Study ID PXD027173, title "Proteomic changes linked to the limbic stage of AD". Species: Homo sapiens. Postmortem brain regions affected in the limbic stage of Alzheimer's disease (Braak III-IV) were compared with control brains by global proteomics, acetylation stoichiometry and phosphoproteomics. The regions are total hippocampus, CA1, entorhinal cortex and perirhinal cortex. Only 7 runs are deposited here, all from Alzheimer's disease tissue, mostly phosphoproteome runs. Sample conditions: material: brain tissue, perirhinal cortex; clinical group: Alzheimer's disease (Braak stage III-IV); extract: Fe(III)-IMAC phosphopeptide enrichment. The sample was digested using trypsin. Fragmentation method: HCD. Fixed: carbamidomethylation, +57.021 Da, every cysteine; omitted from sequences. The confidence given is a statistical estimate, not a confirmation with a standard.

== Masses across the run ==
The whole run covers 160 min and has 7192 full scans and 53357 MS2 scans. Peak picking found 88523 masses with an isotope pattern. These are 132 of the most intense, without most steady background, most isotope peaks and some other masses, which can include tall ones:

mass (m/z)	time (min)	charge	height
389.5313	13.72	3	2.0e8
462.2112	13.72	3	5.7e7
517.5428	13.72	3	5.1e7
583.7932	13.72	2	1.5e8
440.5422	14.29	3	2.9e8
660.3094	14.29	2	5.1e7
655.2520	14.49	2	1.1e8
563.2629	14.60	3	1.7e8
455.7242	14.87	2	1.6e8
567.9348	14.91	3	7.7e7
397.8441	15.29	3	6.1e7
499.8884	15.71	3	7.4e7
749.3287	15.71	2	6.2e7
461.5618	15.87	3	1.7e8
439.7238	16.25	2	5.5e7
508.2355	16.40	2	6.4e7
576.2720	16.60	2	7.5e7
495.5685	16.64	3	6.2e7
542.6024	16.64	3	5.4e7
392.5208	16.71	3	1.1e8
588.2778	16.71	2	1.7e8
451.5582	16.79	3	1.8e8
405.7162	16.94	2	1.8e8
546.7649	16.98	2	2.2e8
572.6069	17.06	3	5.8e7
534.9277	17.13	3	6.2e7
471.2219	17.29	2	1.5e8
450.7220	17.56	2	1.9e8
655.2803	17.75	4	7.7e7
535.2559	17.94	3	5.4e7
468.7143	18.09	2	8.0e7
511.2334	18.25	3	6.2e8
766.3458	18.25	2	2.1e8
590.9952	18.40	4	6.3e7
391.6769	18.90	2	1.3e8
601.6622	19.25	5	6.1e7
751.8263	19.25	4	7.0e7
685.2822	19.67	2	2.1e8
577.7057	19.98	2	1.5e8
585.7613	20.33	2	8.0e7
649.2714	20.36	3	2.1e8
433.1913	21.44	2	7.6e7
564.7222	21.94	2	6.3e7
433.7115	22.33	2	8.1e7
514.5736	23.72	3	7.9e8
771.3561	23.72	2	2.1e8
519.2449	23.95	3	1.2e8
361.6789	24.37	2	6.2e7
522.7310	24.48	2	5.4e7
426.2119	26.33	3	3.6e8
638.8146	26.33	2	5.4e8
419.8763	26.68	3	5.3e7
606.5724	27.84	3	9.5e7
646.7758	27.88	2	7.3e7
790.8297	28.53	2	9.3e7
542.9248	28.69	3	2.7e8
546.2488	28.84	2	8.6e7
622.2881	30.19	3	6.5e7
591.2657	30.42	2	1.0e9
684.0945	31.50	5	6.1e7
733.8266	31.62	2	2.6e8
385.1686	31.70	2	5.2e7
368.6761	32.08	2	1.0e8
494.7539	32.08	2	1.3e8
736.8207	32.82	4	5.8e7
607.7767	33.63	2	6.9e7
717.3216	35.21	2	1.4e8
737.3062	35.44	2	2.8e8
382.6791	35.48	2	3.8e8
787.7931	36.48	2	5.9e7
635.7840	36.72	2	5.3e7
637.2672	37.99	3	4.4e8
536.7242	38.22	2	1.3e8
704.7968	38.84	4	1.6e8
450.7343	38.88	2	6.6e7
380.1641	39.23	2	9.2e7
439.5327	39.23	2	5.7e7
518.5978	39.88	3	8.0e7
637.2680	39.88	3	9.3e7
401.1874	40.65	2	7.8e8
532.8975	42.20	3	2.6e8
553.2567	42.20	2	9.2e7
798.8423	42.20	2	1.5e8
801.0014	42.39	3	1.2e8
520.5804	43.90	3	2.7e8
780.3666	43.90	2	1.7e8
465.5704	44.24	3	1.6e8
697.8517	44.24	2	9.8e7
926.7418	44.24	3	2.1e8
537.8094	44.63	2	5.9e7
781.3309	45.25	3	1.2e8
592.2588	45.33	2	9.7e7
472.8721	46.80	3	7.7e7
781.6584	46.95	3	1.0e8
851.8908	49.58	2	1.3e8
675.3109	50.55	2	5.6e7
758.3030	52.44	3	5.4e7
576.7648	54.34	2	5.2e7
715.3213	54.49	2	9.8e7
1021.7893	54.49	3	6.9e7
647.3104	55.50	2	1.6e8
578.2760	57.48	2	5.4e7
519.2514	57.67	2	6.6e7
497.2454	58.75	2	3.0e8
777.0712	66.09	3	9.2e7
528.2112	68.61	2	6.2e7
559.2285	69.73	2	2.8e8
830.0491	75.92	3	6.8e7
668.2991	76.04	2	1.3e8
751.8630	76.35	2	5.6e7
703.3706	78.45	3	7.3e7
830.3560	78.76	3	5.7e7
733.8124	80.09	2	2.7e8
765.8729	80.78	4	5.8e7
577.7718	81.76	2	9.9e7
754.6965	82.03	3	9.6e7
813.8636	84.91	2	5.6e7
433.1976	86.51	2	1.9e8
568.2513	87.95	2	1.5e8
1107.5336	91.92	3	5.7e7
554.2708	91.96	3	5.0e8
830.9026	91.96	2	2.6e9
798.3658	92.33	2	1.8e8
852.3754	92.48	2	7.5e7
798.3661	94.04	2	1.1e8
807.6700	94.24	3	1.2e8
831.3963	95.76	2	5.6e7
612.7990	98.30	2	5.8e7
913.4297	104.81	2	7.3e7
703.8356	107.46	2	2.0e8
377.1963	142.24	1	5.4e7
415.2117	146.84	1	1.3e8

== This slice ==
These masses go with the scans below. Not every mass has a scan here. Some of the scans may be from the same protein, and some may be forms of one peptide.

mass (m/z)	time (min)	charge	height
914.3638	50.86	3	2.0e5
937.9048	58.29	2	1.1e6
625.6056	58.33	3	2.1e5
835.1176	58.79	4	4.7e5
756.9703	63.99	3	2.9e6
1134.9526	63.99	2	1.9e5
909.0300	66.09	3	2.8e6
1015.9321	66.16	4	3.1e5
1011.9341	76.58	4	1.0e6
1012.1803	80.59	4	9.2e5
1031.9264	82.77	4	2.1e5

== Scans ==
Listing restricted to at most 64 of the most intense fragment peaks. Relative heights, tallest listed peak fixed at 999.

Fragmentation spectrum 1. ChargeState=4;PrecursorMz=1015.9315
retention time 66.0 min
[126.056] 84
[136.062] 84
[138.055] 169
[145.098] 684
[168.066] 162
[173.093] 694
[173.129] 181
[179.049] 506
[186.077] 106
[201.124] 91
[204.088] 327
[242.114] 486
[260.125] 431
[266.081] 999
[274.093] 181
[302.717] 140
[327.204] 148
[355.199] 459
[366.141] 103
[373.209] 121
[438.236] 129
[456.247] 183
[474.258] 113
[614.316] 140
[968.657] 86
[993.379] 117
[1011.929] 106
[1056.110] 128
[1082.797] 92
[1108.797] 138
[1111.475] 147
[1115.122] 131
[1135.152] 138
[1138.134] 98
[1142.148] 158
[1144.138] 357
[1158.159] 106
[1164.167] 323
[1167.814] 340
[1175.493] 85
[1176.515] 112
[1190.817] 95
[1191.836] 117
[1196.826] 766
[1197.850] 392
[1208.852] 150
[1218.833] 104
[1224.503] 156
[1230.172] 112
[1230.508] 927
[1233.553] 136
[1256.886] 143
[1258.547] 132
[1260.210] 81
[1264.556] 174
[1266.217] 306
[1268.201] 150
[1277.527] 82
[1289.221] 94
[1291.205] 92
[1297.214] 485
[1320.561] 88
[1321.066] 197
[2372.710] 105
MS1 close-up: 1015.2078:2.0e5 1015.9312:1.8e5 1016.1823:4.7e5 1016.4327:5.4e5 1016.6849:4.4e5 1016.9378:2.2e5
Peaks accounted for: 179.05 y1 | 266.08 y2 | 993.38 y8 | 1277.53 y11 | 1230.17 y34+++ | 1320.56 y37+++ | 173.09 b2 | 260.13 b3 | 373.21 b4 | 474.26 b5 | 242.11 b3-H2O | 355.20 b4-H2O | 456.25 b5-H2O | 614.32 b7-H2O | 1258.55 b25-H3PO4++ | 145.10 a2
First choice: TASLTSASS(+79.97)VDGSRPQACTHSESSEGLGQVNHTM(+15.99)EVSC
Conf.: less likely, 20%
Other possibilities: TASLTSASSVDGS(+79.97)RPQACTHSESSEGLGQVNHTM(+15.99)EVSC [less likely, 15%]; TASLTSAS(+79.97)SVDGSRPQACTHSESSEGLGQVNHTM(+15.99)EVSC [less likely, 15%]; TASLTSASSVDGSRPQACTHS(+79.97)ESSEGLGQVNHTM(+15.99)EVSC [less likely, 10%]
The fragments leave the site open.
Protein: Protein NDRG4 (NDRG4, Q9ULP0), if the peptide is right

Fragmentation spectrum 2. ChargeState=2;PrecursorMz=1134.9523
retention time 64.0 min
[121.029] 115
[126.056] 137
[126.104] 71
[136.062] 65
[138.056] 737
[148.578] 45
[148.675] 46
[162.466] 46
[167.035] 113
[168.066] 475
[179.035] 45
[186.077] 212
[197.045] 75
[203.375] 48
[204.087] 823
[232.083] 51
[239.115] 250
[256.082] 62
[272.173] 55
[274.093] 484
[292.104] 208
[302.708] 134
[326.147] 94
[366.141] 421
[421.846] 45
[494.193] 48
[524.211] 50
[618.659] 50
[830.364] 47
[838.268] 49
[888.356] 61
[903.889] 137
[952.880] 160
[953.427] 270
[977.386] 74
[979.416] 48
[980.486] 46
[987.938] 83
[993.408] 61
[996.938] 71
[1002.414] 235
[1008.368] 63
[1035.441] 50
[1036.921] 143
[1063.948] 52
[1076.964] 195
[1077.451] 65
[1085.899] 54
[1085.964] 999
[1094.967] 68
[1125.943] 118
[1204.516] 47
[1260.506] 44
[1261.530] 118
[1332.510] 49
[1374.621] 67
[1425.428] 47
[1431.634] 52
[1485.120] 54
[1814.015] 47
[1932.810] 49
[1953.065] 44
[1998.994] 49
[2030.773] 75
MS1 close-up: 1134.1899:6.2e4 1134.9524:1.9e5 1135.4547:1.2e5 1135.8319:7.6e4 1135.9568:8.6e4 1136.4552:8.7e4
Peaks accounted for: 494.19 y4 | 977.39 y8 | 1204.52 y10 | 1261.53 y11 | 1374.62 y12 | 1431.63 y13 | 2030.77 y18 | 239.12 b2 | 326.15 b3 | 838.27 b7 | 1008.37 b9 | 888.36 b16++ | 952.88 b17++ | 1002.41 b18++ | 1932.81 y18-H3PO4 | 1035.44 y19-H3PO4++ | 524.21 b5-H3PO4 | 903.89 b17-H3PO4++ | 953.43 b18-H3PO4++ | 993.41 b18-H2O++ | 996.94 b19-H3PO4++ | 1036.92 b19-H2O++ | 1085.96 p-H3PO4++ | 1125.94 p-H2O++
First choice: THSES(+79.97)SEGLGQVNHTMEVSC
Conf.: more likely than not, 80%
Other possibilities: THSESS(+79.97)EGLGQVNHTMEVSC [less likely, 15%]
The fragments leave the site open.
Protein: Protein NDRG4 (NDRG4, Q9ULP0)

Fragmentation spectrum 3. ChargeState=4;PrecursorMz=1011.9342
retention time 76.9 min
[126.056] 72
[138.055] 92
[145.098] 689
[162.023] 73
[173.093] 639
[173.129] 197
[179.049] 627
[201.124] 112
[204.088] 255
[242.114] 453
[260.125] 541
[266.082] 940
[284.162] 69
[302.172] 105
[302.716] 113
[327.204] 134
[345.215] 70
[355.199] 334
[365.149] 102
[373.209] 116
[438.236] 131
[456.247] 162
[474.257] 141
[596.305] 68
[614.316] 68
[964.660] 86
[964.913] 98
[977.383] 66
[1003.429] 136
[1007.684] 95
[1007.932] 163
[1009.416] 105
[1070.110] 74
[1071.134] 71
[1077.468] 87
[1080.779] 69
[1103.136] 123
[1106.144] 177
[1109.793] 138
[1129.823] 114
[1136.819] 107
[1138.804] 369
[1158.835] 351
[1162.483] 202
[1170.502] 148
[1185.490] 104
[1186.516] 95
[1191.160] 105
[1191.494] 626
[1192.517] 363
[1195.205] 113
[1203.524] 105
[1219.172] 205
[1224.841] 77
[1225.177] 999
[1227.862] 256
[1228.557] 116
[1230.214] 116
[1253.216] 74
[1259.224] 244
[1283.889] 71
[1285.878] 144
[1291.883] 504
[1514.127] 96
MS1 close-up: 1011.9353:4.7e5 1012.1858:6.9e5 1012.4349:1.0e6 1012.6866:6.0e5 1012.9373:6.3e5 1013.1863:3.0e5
Peaks accounted for: 179.05 y1 | 266.08 y2 | 365.15 y3 | 977.38 y8 | 1191.16 y33+++ | 1224.84 y34+++ | 173.09 b2 | 260.13 b3 | 373.21 b4 | 474.26 b5 | 242.11 b3-H2O | 355.20 b4-H2O | 456.25 b5-H2O | 614.32 b7-H2O | 145.10 a2 | 345.22 a4 | 1007.68 p-NH3++++ | 284.16 SLT-H2O internal | 302.17 SLT internal | 1007.93 p-NH3++++ M+1
First choice: TASLTSASS(+79.97)VDGSRPQACTHSESSEGLGQVNHTMEVSC
Conf.: less likely, 15%
Other possibilities: TASLTSAS(+79.97)SVDGSRPQACTHSESSEGLGQVNHTMEVSC [less likely, 10%]; TASLTSASSVDGS(+79.97)RPQACTHSESSEGLGQVNHTMEVSC [less likely, 10%]; TASLTSASSVDGSRPQACTHS(+79.97)ESSEGLGQVNHTMEVSC [less likely, 5%]
The fragments leave the site open.
Protein: Protein NDRG4 (NDRG4, Q9ULP0), if the peptide is right

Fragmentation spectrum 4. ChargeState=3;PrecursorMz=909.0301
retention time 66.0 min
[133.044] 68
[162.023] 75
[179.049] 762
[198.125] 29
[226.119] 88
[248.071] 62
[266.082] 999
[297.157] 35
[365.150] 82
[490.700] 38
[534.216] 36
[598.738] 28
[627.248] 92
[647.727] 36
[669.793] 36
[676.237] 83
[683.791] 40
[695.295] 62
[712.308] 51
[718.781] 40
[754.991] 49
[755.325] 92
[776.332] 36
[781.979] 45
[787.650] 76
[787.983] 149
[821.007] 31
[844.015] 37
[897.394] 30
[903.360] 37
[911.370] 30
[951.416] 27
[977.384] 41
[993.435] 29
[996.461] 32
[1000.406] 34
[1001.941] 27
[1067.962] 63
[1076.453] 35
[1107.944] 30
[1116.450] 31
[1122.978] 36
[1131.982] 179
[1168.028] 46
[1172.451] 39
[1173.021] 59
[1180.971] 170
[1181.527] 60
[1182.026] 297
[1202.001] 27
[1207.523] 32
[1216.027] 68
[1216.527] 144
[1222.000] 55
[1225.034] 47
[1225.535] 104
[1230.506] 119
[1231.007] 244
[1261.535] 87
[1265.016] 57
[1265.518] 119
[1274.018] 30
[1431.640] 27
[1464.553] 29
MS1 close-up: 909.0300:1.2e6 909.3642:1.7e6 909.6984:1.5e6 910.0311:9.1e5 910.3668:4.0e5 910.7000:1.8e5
Peaks accounted for: 179.05 y1 | 266.08 y2 | 365.15 y3 | 977.38 y8 | 1076.45 y9 | 1261.54 y11 | 1431.64 y13 | 226.12 b2 | 297.16 b3 | 695.30 b6 | 911.37 b8 | 647.73 b11++ | 676.24 b12++ | 1464.55 b13 | 1000.41 b18++ | 1116.45 b20++ | 1180.97 b21++ | 1230.51 b22++ | 1274.02 b23++ | 248.07 y2-H2O | 490.70 b9-H3PO4++ | 534.22 b10-H3PO4++ | 598.74 b11-H3PO4++ | 627.25 b12-H3PO4++ | 683.79 b13-H3PO4++ | 712.31 b14-H3PO4++ | 776.33 b15-H3PO4++ | 951.42 b18-H3PO4++ | 1001.94 b19-H3PO4++ | 1107.94 b20-NH3++ | 1131.98 b21-H3PO4++ | 1172.45 b21-NH3++ | 1181.53 b22-H3PO4++ | 1222.00 b22-NH3++ | 1225.03 b23-H3PO4++ | 1265.02 b23-H2O++ | 1265.52 b23-NH3++ | 198.13 a2 | 903.36 p-NH3+++ | 133.04 immonium C(cam) | 1225.54 b23-H3PO4++ M+1 | 1231.01 b22++ M+1
First choice: PQACTHSES(+79.97)SEGLGQVNHTMEVSC
Conf.: highly likely, 85%
Other possibilities: PQACTHSESS(+79.97)EGLGQVNHTMEVSC [less likely, 10%]
The fragments leave the site open.
Protein: Protein NDRG4 (NDRG4, Q9ULP0)

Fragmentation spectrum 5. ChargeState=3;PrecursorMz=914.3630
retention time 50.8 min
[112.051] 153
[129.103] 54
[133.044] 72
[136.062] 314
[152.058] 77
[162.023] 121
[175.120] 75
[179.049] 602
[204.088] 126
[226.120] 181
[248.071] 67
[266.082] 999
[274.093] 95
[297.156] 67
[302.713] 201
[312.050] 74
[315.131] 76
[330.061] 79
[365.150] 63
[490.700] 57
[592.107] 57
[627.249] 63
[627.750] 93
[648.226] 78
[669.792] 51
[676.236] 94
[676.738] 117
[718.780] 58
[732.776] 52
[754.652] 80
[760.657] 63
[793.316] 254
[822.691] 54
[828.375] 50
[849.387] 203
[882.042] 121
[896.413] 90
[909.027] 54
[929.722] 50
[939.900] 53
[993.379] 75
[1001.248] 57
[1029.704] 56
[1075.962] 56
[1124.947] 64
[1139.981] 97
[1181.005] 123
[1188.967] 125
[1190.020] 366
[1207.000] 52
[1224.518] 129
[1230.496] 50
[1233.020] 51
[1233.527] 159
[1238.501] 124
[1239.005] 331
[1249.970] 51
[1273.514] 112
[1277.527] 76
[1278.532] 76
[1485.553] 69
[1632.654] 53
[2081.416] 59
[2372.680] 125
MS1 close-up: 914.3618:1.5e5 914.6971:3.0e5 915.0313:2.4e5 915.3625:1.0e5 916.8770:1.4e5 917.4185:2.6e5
Peaks accounted for: 179.05 y1 | 266.08 y2 | 365.15 y3 | 993.38 y8 | 1277.53 y11 | 226.12 b2 | 297.16 b3 | 676.24 b12++ | 732.78 b13++ | 1188.97 b21++ | 1238.50 b22++ | 248.07 y2-H2O | 1249.97 y22-NH3++ | 490.70 b9-H3PO4++ | 627.25 b12-H3PO4++ | 1139.98 b21-H3PO4++ | 1233.02 b23-H3PO4++ | 1273.51 b23-NH3++ | 133.04 immonium C(cam) | 627.75 b12-H3PO4++ M+1 | 676.74 b12++ M+1 | 1239.01 b22++ M+1 | 1278.53 y11 M+1
First choice: PQACTHS(+79.97)ESSEGLGQVNHTM(+15.99)EVSC
Conf.: about even, 40%
Other possibilities: PQACT(+79.97)HSESSEGLGQVNHTM(+15.99)EVSC [less likely, 30%]; PQACTHSES(+79.97)SEGLGQVNHTM(+15.99)EVSC [less likely, 15%]
The fragments leave the site open.
Protein: Protein NDRG4 (NDRG4, Q9ULP0)

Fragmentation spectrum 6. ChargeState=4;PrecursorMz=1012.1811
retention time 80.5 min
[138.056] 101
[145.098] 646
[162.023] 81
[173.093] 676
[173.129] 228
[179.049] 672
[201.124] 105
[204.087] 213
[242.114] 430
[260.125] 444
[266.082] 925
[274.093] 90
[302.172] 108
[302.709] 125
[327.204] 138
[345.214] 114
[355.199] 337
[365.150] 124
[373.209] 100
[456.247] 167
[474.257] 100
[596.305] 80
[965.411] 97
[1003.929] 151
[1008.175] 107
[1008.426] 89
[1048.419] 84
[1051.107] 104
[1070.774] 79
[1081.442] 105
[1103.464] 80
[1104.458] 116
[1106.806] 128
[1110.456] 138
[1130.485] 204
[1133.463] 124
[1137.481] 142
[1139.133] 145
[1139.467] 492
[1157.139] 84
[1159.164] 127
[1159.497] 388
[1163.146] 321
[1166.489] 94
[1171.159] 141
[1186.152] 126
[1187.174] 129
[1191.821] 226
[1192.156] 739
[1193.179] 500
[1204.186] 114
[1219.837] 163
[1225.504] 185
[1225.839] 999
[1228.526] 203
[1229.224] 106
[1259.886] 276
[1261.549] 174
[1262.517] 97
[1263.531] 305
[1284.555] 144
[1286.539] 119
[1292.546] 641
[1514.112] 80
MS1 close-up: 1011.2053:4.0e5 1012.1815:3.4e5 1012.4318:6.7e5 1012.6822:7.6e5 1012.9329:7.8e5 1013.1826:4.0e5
Peaks accounted for: 179.05 y1 | 266.08 y2 | 365.15 y3 | 173.09 b2 | 260.13 b3 | 373.21 b4 | 474.26 b5 | 242.11 b3-H2O | 355.20 b4-H2O | 456.25 b5-H2O | 1139.47 b12-H2O | 145.10 a2 | 345.21 a4 | 302.17 SLT internal
First choice: TASLTSAS(+79.97)SVDGSRPQACTHSESSEGLGQVNHTMEVSC isolated at M+1
Conf.: less likely, 15%
Other possibilities: TASLTSASS(+79.97)VDGSRPQACTHSESSEGLGQVNHTMEVSC isolated at M+1 [less likely, 10%]; TASLTSASSVDGS(+79.97)RPQACTHSESSEGLGQVNHTMEVSC isolated at M+1 [less likely, 5%]
The fragments leave the site open.
Protein: Protein NDRG4 (NDRG4, Q9ULP0), if the peptide is right

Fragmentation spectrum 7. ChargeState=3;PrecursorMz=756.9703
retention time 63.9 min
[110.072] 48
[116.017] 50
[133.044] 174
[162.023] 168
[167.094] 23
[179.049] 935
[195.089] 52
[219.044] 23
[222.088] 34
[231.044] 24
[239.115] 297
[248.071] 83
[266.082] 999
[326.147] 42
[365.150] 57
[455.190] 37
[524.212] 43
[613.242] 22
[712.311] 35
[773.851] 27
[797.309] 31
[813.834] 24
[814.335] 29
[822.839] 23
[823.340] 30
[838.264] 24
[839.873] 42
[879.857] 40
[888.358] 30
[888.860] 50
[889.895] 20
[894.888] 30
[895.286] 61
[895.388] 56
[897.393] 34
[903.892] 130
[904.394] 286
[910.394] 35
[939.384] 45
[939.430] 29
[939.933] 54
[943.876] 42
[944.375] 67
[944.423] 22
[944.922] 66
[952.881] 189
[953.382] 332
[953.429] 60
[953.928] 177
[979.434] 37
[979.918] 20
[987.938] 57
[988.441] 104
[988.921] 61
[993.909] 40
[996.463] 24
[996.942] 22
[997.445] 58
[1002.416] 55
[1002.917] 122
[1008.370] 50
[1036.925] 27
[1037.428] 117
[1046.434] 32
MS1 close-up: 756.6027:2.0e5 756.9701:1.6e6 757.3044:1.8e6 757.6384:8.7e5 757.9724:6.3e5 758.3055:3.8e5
Against scan 4, the neutral mass is about 456.18 Da lighter. Shared peaks include that scan's y1, y2 and y3. Moved by the same mass, divided by the ion's charge: scan 4's b6 to 239.12 (b2 here), b8 to 455.19 (b4 here), b13 to 1008.37 (b9 here), b20++ to 888.36 (b16++ here), b21++ to 952.88 (b17++ here).
Peaks accounted for: 179.05 y1 | 266.08 y2 | 365.15 y3 | 239.12 b2 | 326.15 b3 | 455.19 b4 | 838.26 b7 | 895.29 b8 | 1008.37 b9 | 822.84 b15++ | 888.36 b16++ | 952.88 b17++ | 1002.42 b18++ | 248.07 y2-H2O | 524.21 b5-H3PO4 | 797.31 b8-H3PO4 | 910.39 b9-H3PO4 | 773.85 b15-H3PO4++ | 813.83 b15-H2O++ | 903.89 b17-H3PO4++ | 943.88 b17-H2O++ | 944.38 b17-NH3++ | 953.43 b18-H3PO4++ | 993.91 b18-NH3++ | 996.94 b19-H3PO4++ | 1036.93 b19-H2O++ | 1037.43 b19-NH3++ | 110.07 immonium H | 133.04 immonium C(cam) | 814.34 b15-H2O++ M+1 | 823.34 b15++ M+1 | 888.86 b16++ M+1 | 953.38 b17++ M+1 | 1002.92 b18++ M+1
First choice: THSES(+79.97)SEGLGQVNHTMEVSC
Conf.: more likely than not, 70%
Other possibilities: THSESS(+79.97)EGLGQVNHTMEVSC [less likely, 25%]
The fragments leave the site open.
Protein: Protein NDRG4 (NDRG4, Q9ULP0)

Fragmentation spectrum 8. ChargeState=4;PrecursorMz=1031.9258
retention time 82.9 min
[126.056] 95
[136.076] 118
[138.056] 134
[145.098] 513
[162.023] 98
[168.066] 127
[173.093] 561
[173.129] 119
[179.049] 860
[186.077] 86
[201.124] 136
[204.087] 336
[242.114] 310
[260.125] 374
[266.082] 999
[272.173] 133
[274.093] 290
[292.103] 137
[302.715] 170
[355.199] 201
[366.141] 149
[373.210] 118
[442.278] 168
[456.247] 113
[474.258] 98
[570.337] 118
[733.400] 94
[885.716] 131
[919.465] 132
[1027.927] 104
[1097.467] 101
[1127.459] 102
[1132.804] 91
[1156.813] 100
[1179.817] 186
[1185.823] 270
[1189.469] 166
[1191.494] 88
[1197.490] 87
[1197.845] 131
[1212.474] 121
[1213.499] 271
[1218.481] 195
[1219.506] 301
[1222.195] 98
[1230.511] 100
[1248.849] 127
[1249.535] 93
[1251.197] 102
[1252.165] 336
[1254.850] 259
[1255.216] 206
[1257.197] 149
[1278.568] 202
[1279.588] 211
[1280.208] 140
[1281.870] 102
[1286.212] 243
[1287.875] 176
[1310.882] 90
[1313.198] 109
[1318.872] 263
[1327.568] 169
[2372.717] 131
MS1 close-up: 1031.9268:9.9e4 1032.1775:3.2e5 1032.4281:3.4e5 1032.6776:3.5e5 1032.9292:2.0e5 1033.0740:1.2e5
Peaks accounted for: no assignments
First choice: unknown

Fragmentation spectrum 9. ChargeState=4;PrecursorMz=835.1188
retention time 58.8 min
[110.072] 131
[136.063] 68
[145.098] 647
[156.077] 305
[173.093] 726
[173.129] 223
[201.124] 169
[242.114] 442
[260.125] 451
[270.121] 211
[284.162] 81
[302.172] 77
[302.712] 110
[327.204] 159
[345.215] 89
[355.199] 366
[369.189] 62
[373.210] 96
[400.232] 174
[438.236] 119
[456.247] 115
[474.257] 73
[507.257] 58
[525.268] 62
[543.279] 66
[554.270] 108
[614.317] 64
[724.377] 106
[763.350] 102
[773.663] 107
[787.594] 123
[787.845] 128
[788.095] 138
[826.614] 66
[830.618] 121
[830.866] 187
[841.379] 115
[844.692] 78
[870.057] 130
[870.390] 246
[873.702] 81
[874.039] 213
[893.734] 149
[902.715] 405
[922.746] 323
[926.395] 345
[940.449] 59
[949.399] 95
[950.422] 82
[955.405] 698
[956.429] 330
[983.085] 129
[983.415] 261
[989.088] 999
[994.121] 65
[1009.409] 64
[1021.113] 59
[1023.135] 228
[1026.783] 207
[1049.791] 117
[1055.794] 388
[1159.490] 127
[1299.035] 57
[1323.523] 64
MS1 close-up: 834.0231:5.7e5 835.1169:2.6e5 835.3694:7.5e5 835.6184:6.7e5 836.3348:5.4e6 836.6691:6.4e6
Peaks accounted for: 156.08 y1 | 270.12 y2 | 369.19 y3 | 554.27 y5 | 724.38 y7 | 940.45 y9 | 1323.52 y12 | 1009.41 y18++ | 1159.49 y21++ | 844.69 y23+++ | 873.70 y24+++ | 902.72 y25+++ | 926.40 y26+++ | 955.41 y27+++ | 989.09 y28+++ | 1026.78 y29+++ | 1055.79 y30+++ | 173.09 b2 | 260.13 b3 | 373.21 b4 | 474.26 b5 | 242.11 b3-H2O | 355.20 b4-H2O | 456.25 b5-H2O | 543.28 b6-H2O | 614.32 b7-H2O | 1299.04 b25-NH3++ | 145.10 a2 | 345.22 a4 | 830.62 p-H2O++++ | 830.87 p-NH3++++ | 173.13 SL-CO internal | 201.12 SL internal | 284.16 SLT-H2O internal | 302.17 SLT internal | 110.07 immonium H | 874.04 y24+++ M+1
First choice: TASLTSASSVDGSRPQACTHSES(+79.97)SEGLGQVNH
Conf.: about even, 45%
Other possibilities: TASLTSASSVDGSRPQACTHS(+79.97)ESSEGLGQVNH [about even, 40%]; TASLTSASSVDGSRPQACT(+79.97)HSESSEGLGQVNH [less likely, 5%]; TASLTSASSVDGSRPQACTHSESS(+79.97)EGLGQVNH [less likely, 5%]
The fragments leave the site open.
Protein: Protein NDRG4 (NDRG4, Q9ULP0)

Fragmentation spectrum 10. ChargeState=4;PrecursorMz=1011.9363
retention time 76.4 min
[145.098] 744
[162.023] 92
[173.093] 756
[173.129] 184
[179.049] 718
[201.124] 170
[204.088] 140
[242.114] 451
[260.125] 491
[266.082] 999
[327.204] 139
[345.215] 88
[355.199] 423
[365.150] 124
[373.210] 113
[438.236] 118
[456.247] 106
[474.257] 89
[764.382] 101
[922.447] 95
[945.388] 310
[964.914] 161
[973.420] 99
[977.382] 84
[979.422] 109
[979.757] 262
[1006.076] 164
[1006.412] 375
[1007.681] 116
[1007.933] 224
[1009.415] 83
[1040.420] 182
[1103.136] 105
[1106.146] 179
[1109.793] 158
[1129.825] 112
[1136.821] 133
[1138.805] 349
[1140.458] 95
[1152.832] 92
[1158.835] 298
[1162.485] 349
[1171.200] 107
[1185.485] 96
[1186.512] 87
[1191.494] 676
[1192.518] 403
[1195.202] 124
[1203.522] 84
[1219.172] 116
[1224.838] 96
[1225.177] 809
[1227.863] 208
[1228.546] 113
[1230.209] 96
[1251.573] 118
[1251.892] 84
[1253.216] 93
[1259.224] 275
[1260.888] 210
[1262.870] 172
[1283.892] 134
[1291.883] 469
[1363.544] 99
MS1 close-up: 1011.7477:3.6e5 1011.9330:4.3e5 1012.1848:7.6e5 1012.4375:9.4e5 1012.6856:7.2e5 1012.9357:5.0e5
Peaks accounted for: 179.05 y1 | 266.08 y2 | 365.15 y3 | 977.38 y8 | 1224.84 y34+++ | 173.09 b2 | 260.13 b3 | 373.21 b4 | 474.26 b5 | 979.42 b19++ | 1186.51 y10-H2O | 242.11 b3-H2O | 355.20 b4-H2O | 456.25 b5-H2O | 764.38 b16-H3PO4++ | 145.10 a2 | 345.22 a4 | 1007.68 p-NH3++++ | 1007.93 p-NH3++++ M+1
First choice: TASLTSAS(+79.97)SVDGSRPQACTHSESSEGLGQVNHTMEVSC
Conf.: less likely, 30%
Other possibilities: TASLTSASS(+79.97)VDGSRPQACTHSESSEGLGQVNHTMEVSC [less likely, 25%]; TASLTSASSVDGS(+79.97)RPQACTHSESSEGLGQVNHTMEVSC [less likely, 10%]; TASLTS(+79.97)ASSVDGSRPQACTHSESSEGLGQVNHTMEVSC [less likely, 5%]
The fragments leave the site open.
Protein: Protein NDRG4 (NDRG4, Q9ULP0), if the peptide is right

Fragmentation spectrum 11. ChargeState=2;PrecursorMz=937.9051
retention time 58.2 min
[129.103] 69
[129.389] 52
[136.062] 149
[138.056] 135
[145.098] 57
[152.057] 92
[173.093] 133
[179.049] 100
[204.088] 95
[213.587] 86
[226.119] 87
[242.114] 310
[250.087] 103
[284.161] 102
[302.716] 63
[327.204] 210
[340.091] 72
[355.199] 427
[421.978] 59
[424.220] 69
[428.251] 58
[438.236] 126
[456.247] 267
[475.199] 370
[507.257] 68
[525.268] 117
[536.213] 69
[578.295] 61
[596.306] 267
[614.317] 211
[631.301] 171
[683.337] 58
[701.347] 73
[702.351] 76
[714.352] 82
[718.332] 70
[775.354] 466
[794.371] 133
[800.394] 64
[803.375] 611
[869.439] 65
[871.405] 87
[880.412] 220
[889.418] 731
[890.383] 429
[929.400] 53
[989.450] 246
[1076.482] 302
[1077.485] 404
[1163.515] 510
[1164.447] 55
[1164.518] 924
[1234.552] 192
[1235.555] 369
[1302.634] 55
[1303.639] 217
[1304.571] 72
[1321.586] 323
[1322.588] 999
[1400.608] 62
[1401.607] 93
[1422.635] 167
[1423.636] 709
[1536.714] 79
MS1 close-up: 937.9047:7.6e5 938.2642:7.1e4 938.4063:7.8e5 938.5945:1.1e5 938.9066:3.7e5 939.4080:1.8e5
Peaks accounted for: 179.05 y1 | 250.09 y2 | 475.20 y4 | 631.30 y5 | 718.33 y6 | 775.35 y7 | 890.38 y8 | 989.45 y9 | 1076.48 y10 | 1163.52 y11 | 1234.55 y12 | 1321.59 y13 | 1422.64 y14 | 173.09 b2 | 340.09 b3 | 1400.61 b14 | 242.11 b3-H3PO4 | 355.20 b4-H3PO4 | 456.25 b5-H3PO4 | 536.21 b5-H2O | 614.32 b7-H3PO4 | 701.35 b8-H3PO4 | 1302.63 b14-H3PO4 | 145.10 a2 | 929.40 p-NH3++ | 226.12 PQ internal | 1077.49 y10 M+1 | 1401.61 b14 M+1
First choice: TAS(+79.97)LTSASSVDGSRPQAC
Conf.: highly likely, 95%
Protein: Protein NDRG4 (NDRG4, Q9ULP0)

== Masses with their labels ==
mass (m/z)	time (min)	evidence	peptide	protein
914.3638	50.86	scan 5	PQACTHS(+79.97)ESSEGLGQVNHTM(+15.99)EVSC (site uncertain)	NDRG4
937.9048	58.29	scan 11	TAS(+79.97)LTSASSVDGSRPQAC	NDRG4
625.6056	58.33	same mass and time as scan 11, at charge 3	TAS(+79.97)LTSASSVDGSRPQAC	NDRG4
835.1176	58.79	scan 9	TASLTSASSVDGSRPQACTHSES(+79.97)SEGLGQVNH (site uncertain)	NDRG4
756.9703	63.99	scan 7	THSES(+79.97)SEGLGQVNHTMEVSC (site uncertain)	NDRG4
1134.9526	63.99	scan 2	THSES(+79.97)SEGLGQVNHTMEVSC (site uncertain)	NDRG4
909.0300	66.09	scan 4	PQACTHSES(+79.97)SEGLGQVNHTMEVSC (site uncertain)	NDRG4
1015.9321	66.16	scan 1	TASLTSASS(+79.97)VDGSRPQACTHSESSEGLGQVNHTM(+15.99)EVSC (only a guess)	NDRG4, if the peptide is right
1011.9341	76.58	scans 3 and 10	TASLTSAS(+79.97)SVDGSRPQACTHSESSEGLGQVNHTMEVSC (only a guess)	NDRG4, if the peptide is right
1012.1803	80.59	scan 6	TASLTSAS(+79.97)SVDGSRPQACTHSESSEGLGQVNHTMEVSC isolated at M+1 (only a guess)	NDRG4, if the peptide is right
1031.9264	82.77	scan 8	unassigned	-

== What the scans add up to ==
- Scans 2, 4, 5, 7, 9 and 11: 4 peptides of Protein NDRG4 (NDRG4, Q9ULP0). These scans cover residues 315-352 of its 352 residues. Scans 1, 3, 6 and 10 may belong here too.